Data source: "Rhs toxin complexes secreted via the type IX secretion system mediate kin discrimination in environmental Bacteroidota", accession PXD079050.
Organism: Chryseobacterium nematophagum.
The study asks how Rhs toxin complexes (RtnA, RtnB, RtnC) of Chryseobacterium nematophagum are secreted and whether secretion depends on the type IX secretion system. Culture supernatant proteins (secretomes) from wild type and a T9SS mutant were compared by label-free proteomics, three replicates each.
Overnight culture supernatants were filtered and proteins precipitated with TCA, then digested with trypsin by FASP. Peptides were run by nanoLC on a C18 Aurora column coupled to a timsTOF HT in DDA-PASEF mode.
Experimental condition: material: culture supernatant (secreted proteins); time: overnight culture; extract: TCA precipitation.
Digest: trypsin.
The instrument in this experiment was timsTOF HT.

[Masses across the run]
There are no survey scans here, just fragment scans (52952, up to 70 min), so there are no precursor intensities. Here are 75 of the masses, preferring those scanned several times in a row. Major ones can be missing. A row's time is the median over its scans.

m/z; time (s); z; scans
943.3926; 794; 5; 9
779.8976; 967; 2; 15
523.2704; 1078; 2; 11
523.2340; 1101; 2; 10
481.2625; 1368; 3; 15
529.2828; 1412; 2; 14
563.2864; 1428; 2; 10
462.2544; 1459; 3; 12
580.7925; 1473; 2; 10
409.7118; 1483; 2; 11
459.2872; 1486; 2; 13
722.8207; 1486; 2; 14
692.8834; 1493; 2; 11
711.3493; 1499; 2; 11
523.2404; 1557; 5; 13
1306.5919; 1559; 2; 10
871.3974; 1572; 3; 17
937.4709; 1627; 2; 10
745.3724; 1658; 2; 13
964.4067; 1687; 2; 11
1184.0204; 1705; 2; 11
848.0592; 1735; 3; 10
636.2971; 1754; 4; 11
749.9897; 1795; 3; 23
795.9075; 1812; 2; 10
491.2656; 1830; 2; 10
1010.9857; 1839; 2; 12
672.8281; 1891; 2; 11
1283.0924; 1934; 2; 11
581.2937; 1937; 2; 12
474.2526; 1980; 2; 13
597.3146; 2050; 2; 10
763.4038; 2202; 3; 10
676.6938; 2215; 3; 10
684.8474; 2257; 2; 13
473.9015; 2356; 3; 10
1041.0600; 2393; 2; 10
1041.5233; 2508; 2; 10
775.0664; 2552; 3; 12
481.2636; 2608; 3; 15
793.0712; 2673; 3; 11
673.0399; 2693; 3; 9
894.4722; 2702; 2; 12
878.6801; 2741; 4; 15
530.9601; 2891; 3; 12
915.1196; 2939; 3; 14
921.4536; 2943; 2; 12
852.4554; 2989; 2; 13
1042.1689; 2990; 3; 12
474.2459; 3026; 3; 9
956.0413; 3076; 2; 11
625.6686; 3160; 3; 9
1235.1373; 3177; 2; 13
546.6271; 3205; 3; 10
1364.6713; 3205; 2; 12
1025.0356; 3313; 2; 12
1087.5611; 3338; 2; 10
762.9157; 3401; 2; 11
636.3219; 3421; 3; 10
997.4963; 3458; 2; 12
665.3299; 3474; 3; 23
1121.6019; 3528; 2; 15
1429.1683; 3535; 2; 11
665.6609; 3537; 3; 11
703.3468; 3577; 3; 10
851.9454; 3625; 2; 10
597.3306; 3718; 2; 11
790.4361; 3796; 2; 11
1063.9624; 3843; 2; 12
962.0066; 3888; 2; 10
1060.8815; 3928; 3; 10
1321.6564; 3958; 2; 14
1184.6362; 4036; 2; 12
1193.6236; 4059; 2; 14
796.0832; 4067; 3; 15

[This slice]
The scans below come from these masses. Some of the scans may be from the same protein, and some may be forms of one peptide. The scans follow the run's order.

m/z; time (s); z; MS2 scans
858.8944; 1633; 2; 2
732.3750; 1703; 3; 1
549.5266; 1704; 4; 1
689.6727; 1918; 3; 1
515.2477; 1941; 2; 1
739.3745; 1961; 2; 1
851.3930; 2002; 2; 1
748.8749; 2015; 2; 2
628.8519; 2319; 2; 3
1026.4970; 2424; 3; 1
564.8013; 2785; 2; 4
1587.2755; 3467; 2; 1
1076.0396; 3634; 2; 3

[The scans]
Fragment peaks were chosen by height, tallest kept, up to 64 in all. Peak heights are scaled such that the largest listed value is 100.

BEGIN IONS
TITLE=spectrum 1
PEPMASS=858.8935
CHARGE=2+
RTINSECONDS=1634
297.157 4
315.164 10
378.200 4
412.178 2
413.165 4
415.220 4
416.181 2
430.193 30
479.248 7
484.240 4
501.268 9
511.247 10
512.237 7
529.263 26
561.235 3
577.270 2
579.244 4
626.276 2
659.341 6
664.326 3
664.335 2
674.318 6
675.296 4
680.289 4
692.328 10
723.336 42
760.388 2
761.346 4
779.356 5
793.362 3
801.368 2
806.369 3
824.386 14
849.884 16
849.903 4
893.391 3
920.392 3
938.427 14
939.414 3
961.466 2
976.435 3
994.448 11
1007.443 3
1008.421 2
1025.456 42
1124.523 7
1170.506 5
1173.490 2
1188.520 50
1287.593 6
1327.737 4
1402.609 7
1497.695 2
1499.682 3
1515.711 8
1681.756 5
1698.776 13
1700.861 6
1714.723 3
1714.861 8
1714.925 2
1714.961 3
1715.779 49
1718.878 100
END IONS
Explained peaks: {"y4": 378.20, "y5 +T": 479.25, "y6 +M[+15.9949]": 626.28, "y7 +P": 723.34, "y8 +T": 824.39, "y9 +N": 938.43, "y10 +S": 1025.46, "y11 +Y": 1188.52, "y12 +V": 1287.59, "y13 +D": 1402.61, "y14 +I": 1515.71, "b3 +NSI": 315.16, "b4 +D": 430.19, "b5 +V": 529.26, "b6 +Y": 692.33, "b7 +S": 779.36, "b8 +N": 893.39, "b9 +T": 994.45, "y7-CH4SO": 659.34, "y8-CH4SO": 760.39, "y8-H2O": 806.37, "y10-CH4SO": 961.47, "y10-H2O": 1007.44, "y10-NH3": 1008.42, "y11-CH4SO": 1124.52, "y11-H2O": 1170.51, "y14-H2O": 1497.70, "y15-NH3^2": 793.36, "b3-H2O": 297.16, "b4-H2O": 412.18, "b4-NH3": 413.17, "b5-H2O": 511.25, "b5-NH3": 512.24, "b6-H2O": 674.32, "b6-NH3": 675.30, "b7-H2O": 761.35, "b9-H2O": 976.44, "a5": 501.27, "a6": 664.34, "precursor-H2O^2": 849.88, "int(SIDV)": 415.22}
Assignment: NSIDVYSNTPM[+15.9949]TGSSK
Confidence: high, 99%
Source protein: Hemin receptor (D1632_13560, A0A3M7LAW2)

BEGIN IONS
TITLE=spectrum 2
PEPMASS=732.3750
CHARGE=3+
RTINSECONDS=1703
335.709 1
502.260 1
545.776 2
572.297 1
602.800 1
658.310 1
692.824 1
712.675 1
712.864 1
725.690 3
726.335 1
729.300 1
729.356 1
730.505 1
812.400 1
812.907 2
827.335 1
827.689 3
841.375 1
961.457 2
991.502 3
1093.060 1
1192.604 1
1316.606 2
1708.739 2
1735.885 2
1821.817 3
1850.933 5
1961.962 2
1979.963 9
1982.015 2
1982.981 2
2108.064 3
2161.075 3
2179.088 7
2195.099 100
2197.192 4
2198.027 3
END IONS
Explained peaks: {"y10": 1192.60, "y13^2 +FFH": 812.40, "y15 +NI": 1850.93, "y16 +E": 1979.96, "y17 +K": 2108.06, "b5": 572.30, "b8^2 +FFH": 502.26, "b9^2 +S": 545.78, "b10^2 +N": 602.80, "b14": 1708.74, "b15 +I": 1821.82, "y16-H2O": 1961.96, "precursor": 2195.10, "y13^2 isotope": 812.91}
Assignment: SKENIFFHSNNC[+57.0215]TEIVKK
Confidence: high, 99%
Source protein: Cold shock domain-containing protein (D1631_13720, A0A3M7THD4)

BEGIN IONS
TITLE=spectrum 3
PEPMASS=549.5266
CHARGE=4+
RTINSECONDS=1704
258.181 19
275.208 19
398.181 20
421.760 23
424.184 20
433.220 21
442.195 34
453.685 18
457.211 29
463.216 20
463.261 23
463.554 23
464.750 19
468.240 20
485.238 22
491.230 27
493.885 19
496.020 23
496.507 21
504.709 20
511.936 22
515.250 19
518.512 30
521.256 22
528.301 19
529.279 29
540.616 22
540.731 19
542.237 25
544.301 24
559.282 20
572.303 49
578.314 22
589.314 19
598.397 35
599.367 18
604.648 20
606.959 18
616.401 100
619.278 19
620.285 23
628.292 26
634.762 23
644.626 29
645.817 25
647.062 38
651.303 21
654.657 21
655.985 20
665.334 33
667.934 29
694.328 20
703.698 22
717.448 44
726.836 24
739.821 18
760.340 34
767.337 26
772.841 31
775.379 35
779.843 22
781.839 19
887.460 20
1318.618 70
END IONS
Explained peaks: {"y2 +KK": 275.21, "y5 +EIV": 616.40, "y6 +T": 717.45, "y11^2": 665.33, "b5": 572.30, "b11": 1318.62, "b12^2 +C[+57.0215]": 739.82, "y2-NH3": 258.18, "y5-H2O": 598.40, "y5-NH3": 599.37, "b4-NH3": 442.20, "b11-NH3^2": 651.30, "b13-NH3^2": 781.84}
Assignment: SKENIFFHSNNC[+57.0215]TEIVKK
Confidence: fairly high, 90%
Source protein: Cold shock domain-containing protein (D1631_13720, A0A3M7THD4)

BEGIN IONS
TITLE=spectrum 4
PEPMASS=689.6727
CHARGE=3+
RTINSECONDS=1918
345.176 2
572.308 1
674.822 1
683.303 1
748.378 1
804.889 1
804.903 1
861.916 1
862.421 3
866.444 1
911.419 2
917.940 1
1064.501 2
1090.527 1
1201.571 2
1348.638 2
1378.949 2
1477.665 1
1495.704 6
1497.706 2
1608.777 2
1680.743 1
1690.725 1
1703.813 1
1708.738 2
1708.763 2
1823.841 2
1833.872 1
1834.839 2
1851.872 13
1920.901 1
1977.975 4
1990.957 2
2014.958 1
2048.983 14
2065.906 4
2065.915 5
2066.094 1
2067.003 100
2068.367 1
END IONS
Compared with scan 2, the neutral mass is about 128.11 Da lighter. Recurring here: that scan's b5 and b14. Moved by the same mass: that scan's y10 to 1064.50 (y9 here), y16 to 1851.87 (y15 here).
Explained peaks: {"y9": 1064.50, "y10 +H": 1201.57, "y11 +F": 1348.64, "y11^2": 674.82, "y12 +F": 1495.70, "y13 +I": 1608.78, "y13^2": 804.89, "y14^2 +N": 861.92, "y15 +E": 1851.87, "b3 +SKE": 345.18, "b5 +NI": 572.31, "b7 +FF": 866.44, "b9 +HS": 1090.53, "b14": 1708.74, "b15^2 +I": 911.42, "b16 +V": 1920.90, "y12-H2O": 1477.67, "y15-H2O": 1833.87, "y15-NH3": 1834.84, "y15-NH3^2": 917.94, "b14-H2O": 1690.73, "a14": 1680.74, "precursor": 2067.00}
Assignment: SKENIFFHSNNC[+57.0215]TEIVK
Confidence: high, 99%
Source protein: Cold shock domain-containing protein (D1631_13720, A0A3M7THD4)

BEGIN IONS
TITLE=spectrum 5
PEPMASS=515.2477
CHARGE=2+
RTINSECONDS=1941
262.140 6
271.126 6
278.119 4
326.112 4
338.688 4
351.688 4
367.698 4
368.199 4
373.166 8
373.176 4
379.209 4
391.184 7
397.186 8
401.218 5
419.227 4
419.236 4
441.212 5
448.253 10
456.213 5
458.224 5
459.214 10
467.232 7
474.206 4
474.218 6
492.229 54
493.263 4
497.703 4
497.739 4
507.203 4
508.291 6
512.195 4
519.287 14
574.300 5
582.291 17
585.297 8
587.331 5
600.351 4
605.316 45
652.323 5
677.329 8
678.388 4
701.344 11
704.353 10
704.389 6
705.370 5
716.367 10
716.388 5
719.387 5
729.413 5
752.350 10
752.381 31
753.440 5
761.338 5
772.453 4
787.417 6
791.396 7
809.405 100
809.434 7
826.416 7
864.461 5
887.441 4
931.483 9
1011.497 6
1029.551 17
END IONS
Explained peaks: {"y2 +DK": 262.14, "y3 +E": 391.18, "y4 +T": 492.23, "y5 +I": 605.32, "y6 +F": 752.38, "y7 +G": 809.41, "y3-H2O": 373.18, "y4-H2O": 474.22, "y7-H2O": 791.40, "int(GFIT)": 419.23}
Assignment: GYGFITEDK
Confidence: high, 99%
Source protein: Cold shock domain-containing protein (D1631_13720, A0A3M7THD4)

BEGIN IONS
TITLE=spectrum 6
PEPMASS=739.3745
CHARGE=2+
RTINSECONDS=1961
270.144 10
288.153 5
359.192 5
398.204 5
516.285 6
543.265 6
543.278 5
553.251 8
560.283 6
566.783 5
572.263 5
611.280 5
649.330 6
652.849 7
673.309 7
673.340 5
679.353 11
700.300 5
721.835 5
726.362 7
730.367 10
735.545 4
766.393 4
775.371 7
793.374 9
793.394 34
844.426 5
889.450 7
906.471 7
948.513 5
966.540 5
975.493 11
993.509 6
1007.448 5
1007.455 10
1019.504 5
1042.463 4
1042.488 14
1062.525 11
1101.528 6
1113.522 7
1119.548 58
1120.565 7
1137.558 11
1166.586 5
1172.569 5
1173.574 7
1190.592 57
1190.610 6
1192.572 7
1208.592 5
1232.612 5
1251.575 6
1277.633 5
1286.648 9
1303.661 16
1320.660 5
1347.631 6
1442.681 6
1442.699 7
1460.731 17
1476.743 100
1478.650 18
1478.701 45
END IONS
Explained peaks: {"y4": 516.29, "y5 +Y": 679.35, "y6 +N": 793.39, "y7 +I": 906.47, "y8 +S": 993.51, "y9 +S[-18.0106]": 1062.53, "y10 +G": 1119.55, "y10^2": 560.28, "y11 +A": 1190.59, "y12 +L": 1303.66, "b3 +SSL": 288.15, "b4 +A": 359.19, "b7 +GS[-18.0106]S": 572.26, "y7-NH3": 889.45, "y8-H2O": 975.49, "y10-H2O": 1101.53, "y11-NH3": 1173.57, "y12-NH3": 1286.65, "b3-H2O": 270.14, "b5-H2O": 398.20, "b12-NH3": 1172.57, "precursor-H2O^2": 730.37}
Assignment: SSLAGS[-18.0106]SINYNINR
Confidence: low, 55%
Alternative assignments: SSLAGSS[-18.0106]INYNINR (very low, 30%)
The peaks do not settle the modification site.
Source protein: Hemin receptor (D1632_13560, A0A3M7LAW2)

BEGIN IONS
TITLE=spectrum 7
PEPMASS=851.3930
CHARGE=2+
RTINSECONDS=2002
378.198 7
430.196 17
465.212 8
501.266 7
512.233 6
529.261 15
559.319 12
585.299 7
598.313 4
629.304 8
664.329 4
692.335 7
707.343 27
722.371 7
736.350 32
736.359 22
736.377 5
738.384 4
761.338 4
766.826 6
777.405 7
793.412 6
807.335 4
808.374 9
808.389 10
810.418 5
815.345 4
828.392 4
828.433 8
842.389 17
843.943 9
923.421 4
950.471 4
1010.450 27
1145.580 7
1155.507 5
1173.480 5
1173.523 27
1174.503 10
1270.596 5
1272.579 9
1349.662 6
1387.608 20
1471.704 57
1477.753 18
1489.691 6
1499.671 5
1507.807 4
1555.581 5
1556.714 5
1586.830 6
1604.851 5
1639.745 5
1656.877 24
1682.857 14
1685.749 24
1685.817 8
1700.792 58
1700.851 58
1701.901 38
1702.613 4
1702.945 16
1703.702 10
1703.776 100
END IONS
Against scan 1, this peptide measures about 15.00 Da lighter. Shared peaks include scan 1's b4, b5, b6 and y4. Shifted by that mass: that scan's y9 to 923.42, y10 to 1010.45, y11 to 1173.52, y12 to 1272.58, y13 to 1387.61.
Explained peaks: {"y4": 378.20, "y7 +PMT": 707.34, "y8 +T": 808.39, "y9 +N[+0.9840]": 923.42, "y10 +S": 1010.45, "y11 +Y": 1173.52, "y12 +V": 1272.58, "y13 +D": 1387.61, "b4": 430.20, "b5 +V": 529.26, "b6 +Y": 692.34, "y11-H2O": 1155.51, "b5-NH3": 512.23, "b7-H2O": 761.34, "a5": 501.27, "a6": 664.33, "precursor-H2O^2": 842.39}
Assignment: NSIDVYSN[+0.9840]TPMTGSSK
Confidence: high, 99%
Source protein: Hemin receptor (D1632_13560, A0A3M7LAW2)

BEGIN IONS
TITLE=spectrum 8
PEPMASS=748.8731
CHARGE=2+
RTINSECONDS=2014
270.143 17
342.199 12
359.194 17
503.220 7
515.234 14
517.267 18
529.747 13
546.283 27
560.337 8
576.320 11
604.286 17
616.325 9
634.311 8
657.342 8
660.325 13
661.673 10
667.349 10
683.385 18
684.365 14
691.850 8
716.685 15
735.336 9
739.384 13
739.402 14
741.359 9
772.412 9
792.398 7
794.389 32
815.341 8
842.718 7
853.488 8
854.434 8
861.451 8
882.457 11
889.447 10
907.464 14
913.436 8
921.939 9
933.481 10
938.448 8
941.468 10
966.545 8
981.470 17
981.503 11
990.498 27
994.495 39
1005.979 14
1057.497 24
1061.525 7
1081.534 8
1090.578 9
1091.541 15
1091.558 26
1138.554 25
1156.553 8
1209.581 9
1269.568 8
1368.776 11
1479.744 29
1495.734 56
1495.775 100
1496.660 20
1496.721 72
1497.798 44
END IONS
Explained peaks: {"y4": 517.27, "y6 +NY": 794.39, "y7 +I": 907.46, "y8 +S": 994.50, "y9 +S": 1081.53, "y10 +G": 1138.55, "y11 +A": 1209.58, "b4": 359.19, "b3-H2O": 270.14}
Assignment: SSLAGSSINYNIN[+0.9840]R
Confidence: low, 50%
Alternative assignments: SSLAGSSINYN[+0.9840]INR (low, 40%); SSLAGSSIN[+0.9840]YNINR (very low, 5%)
The peaks do not settle the modification site.
Source protein: Hemin receptor (D1632_13560, A0A3M7LAW2)

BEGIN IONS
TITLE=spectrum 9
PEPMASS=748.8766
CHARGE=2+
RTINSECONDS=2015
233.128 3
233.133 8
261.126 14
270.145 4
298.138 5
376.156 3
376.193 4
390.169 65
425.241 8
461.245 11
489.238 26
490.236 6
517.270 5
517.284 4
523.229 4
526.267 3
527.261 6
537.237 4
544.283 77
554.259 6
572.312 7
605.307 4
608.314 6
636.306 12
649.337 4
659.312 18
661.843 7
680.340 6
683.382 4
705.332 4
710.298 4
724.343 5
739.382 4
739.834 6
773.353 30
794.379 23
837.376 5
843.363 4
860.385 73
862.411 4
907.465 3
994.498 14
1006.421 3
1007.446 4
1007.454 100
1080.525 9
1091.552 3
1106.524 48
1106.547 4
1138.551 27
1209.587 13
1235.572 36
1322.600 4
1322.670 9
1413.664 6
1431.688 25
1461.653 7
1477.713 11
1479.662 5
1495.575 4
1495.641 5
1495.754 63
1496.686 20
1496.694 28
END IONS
Explained peaks: {"y4": 517.27, "y5 +Y": 680.34, "y6 +N": 794.38, "y7 +I": 907.47, "y8 +S": 994.50, "y10 +GS": 1138.55, "y11 +A": 1209.59, "y12 +L": 1322.67, "y12^2": 661.84, "y8-NH3^2": 489.24, "b3-H2O": 270.15}
Assignment: SSLAGSSINYNIN[+0.9840]R
Confidence: low, 50%
Alternative assignments: SSLAGSSINYN[+0.9840]INR (low, 45%)
The peaks do not settle the modification site.
Source protein: Hemin receptor (D1632_13560, A0A3M7LAW2)

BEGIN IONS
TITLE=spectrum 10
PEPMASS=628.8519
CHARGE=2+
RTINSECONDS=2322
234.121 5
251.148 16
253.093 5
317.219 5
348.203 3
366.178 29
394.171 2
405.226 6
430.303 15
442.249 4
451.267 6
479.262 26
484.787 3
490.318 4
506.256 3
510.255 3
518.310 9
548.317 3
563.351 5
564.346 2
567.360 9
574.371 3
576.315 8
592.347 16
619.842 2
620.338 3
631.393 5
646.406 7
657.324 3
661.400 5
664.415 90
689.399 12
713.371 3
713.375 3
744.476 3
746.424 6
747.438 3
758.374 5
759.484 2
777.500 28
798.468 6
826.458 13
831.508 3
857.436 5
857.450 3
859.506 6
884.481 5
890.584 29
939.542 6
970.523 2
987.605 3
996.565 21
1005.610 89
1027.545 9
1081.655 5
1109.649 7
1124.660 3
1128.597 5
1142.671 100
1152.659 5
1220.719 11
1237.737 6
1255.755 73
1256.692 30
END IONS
Explained peaks: {"y4": 510.26, "y5 +F": 657.32, "y6 +T": 758.37, "y7 +V": 857.44, "y8 +I": 970.52, "y9 +G": 1027.55, "y10 +T": 1128.60, "b7": 747.44, "precursor-H2O^2": 619.84, "precursor-NH3^2": 620.34, "precursor": 1256.69}
Assignment: KTGIVTFFSEK
Confidence: fairly high, 90%
Source protein: Cold shock domain-containing protein (D1631_13720, A0A3M7THD4)

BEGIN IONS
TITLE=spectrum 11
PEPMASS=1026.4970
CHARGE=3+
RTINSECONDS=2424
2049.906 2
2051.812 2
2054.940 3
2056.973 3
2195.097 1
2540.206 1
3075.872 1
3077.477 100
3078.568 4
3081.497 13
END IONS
Explained peaks: {"y18": 2195.10, "y21 +TED": 2540.21, "precursor": 3077.48}
Assignment: GYGFITEDKSKENIFFHSNNC[+57.0215]TEIVK
Confidence: low, 60%
Alternative assignments: something unlisted (low, 40%)
Source protein: Cold shock domain-containing protein (D1631_13720, A0A3M7THD4), if the peptide is right

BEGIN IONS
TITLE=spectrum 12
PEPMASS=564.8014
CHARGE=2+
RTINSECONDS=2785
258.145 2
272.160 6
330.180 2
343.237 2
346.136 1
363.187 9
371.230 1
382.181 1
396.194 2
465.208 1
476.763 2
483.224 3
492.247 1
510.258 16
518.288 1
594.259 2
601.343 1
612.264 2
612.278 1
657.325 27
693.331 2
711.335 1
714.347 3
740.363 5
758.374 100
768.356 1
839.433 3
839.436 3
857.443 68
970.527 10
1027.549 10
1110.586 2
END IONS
Against scan 10, the neutral mass is about 128.10 Da lighter. The peaks in common include that scan's y4, y5, y6, y7, y8 and y9.
Explained peaks: {"y3 +SEK": 363.19, "y4 +F": 510.26, "y5 +F": 657.33, "y6 +T": 758.37, "y7 +V": 857.44, "y8 +I": 970.53, "y9 +G": 1027.55, "b3 +TGI": 272.16, "b4 +V": 371.23, "y2-H2O": 258.15, "y4-H2O": 492.25, "y6-H2O": 740.36, "y7-H2O": 839.43, "y8-H2O^2": 476.76, "a4": 343.24, "int(TFF)": 396.19, "int(TFFS)": 483.22}
Assignment: TGIVTFFSEK
Confidence: high, 99%
Source protein: Cold shock domain-containing protein (D1631_13720, A0A3M7THD4)

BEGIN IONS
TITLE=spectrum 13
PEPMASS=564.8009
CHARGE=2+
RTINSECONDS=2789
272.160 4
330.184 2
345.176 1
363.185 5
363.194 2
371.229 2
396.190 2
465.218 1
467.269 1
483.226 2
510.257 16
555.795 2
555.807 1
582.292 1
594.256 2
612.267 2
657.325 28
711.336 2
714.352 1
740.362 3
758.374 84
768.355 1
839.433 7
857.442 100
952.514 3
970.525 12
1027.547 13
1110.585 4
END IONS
Same precursor as scan 12 and at about the same time. Recurring here: that scan's b4, y3, y4, y5, y6, y7, y8 and y9.
Explained peaks: {"y3 +SEK": 363.19, "y4 +F": 510.26, "y5 +F": 657.33, "y6 +T": 758.37, "y7 +V": 857.44, "y8 +I": 970.53, "y9 +G": 1027.55, "b3 +TGI": 272.16, "b4 +V": 371.23, "y3-H2O": 345.18, "y6-H2O": 740.36, "y7-H2O": 839.43, "y8-H2O": 952.51, "precursor-H2O^2": 555.80, "int(TFF)": 396.19, "int(TFFS)": 483.23}
Assignment: TGIVTFFSEK
Confidence: high, 99%
Source protein: Cold shock domain-containing protein (D1631_13720, A0A3M7THD4)

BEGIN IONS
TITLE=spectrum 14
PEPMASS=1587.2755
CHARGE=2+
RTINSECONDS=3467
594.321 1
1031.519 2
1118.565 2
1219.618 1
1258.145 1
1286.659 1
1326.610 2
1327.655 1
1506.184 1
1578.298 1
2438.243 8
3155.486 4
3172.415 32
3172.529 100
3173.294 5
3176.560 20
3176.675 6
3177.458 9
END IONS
Explained peaks: {"y10": 1031.52, "y11 +S": 1118.57, "precursor": 3172.53}
Assignment: FLNVGVNFSNQSIENYVESPGN[+0.9840]GNIMISK with an M+1 precursor
Confidence: low, 40%
Alternative assignments: something unlisted (low, 60%)
Source protein: Hemin receptor (D1632_13560, A0A3M7LAW2), if the peptide is right

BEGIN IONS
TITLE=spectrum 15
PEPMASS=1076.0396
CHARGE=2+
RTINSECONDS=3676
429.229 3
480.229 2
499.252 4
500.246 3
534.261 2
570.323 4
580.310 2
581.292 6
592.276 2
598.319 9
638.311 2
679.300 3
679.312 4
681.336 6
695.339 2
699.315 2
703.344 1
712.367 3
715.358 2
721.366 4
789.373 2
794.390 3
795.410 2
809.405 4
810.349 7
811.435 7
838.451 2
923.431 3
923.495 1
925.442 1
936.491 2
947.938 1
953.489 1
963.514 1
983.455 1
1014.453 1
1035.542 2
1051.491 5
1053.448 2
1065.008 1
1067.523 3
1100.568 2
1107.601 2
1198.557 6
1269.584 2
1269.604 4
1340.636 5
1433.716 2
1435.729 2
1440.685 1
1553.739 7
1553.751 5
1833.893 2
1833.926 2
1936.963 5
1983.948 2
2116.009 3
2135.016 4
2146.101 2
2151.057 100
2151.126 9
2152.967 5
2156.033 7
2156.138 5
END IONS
Explained peaks: {"y5": 592.28, "y6 +S": 679.30, "y7 +M": 810.35, "y8 +L": 923.43, "y9 +Q": 1051.49, "y10 +F": 1198.56, "y11 +A": 1269.58, "y12 +A": 1340.64, "y15 +GGV": 1553.74, "y19": 1936.96, "b5": 499.25, "b6 +V": 598.32, "b8 +GG": 712.37, "b9 +V": 811.44, "b11 +AA": 953.49, "b12 +F": 1100.57, "b6-H2O": 580.31, "b6-NH3": 581.29, "b7-NH3": 638.31, "b8-NH3": 695.34, "b9-NH3": 794.39, "b11-NH3": 936.49, "a6": 570.32, "precursor-NH3^2": 1067.52, "precursor": 2151.06}
Assignment: VDLGNVGGVAAFQLMSDSGWK
Confidence: high, 99%
Source protein: Hemin receptor (D1632_13560, A0A3M7LAW2)

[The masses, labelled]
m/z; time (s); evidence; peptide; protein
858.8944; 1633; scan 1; NSIDVYSNTPM[+15.9949]TGSSK; Hemin receptor (A0A3M7LAW2)
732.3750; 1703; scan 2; SKENIFFHSNNC[+57.0215]TEIVKK; Cold shock domain-containing protein (A0A3M7THD4)
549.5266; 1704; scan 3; SKENIFFHSNNC[+57.0215]TEIVKK; Cold shock domain-containing protein (A0A3M7THD4)
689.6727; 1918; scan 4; SKENIFFHSNNC[+57.0215]TEIVK; Cold shock domain-containing protein (A0A3M7THD4)
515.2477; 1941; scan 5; GYGFITEDK; Cold shock domain-containing protein (A0A3M7THD4)
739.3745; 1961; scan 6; SSLAGS[-18.0106]SINYNINR (site uncertain); Hemin receptor (A0A3M7LAW2)
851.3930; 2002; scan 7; NSIDVYSN[+0.9840]TPMTGSSK; Hemin receptor (A0A3M7LAW2)
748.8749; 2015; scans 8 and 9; SSLAGSSINYNIN[+0.9840]R (site uncertain); Hemin receptor (A0A3M7LAW2)
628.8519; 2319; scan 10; KTGIVTFFSEK; Cold shock domain-containing protein (A0A3M7THD4)
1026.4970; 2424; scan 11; GYGFITEDKSKENIFFHSNNC[+57.0215]TEIVK (uncertain); Cold shock domain-containing protein (A0A3M7THD4), if the peptide is right
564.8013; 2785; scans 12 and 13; TGIVTFFSEK; Cold shock domain-containing protein (A0A3M7THD4)
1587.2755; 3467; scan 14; FLNVGVNFSNQSIENYVESPGN[+0.9840]GNIMISK with an M+1 precursor (only a guess); Hemin receptor (A0A3M7LAW2), if the peptide is right
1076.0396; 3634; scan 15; VDLGNVGGVAAFQLMSDSGWK; Hemin receptor (A0A3M7LAW2)

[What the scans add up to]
- Scans 1, 6, 7, 8, 9 and 15: 3 peptides of Hemin receptor (D1632_13560, A0A3M7LAW2). These scans cover residues 19-34 and 80-114 of its 476 residues. Scan 14 may belong here too.
- Scans 2, 3, 4, 5, 10, 12 and 13: 5 peptides of Cold shock domain-containing protein (D1631_13720, A0A3M7THD4). These scans cover residues 83-120 of its 144 residues. Scan 11 may belong here too.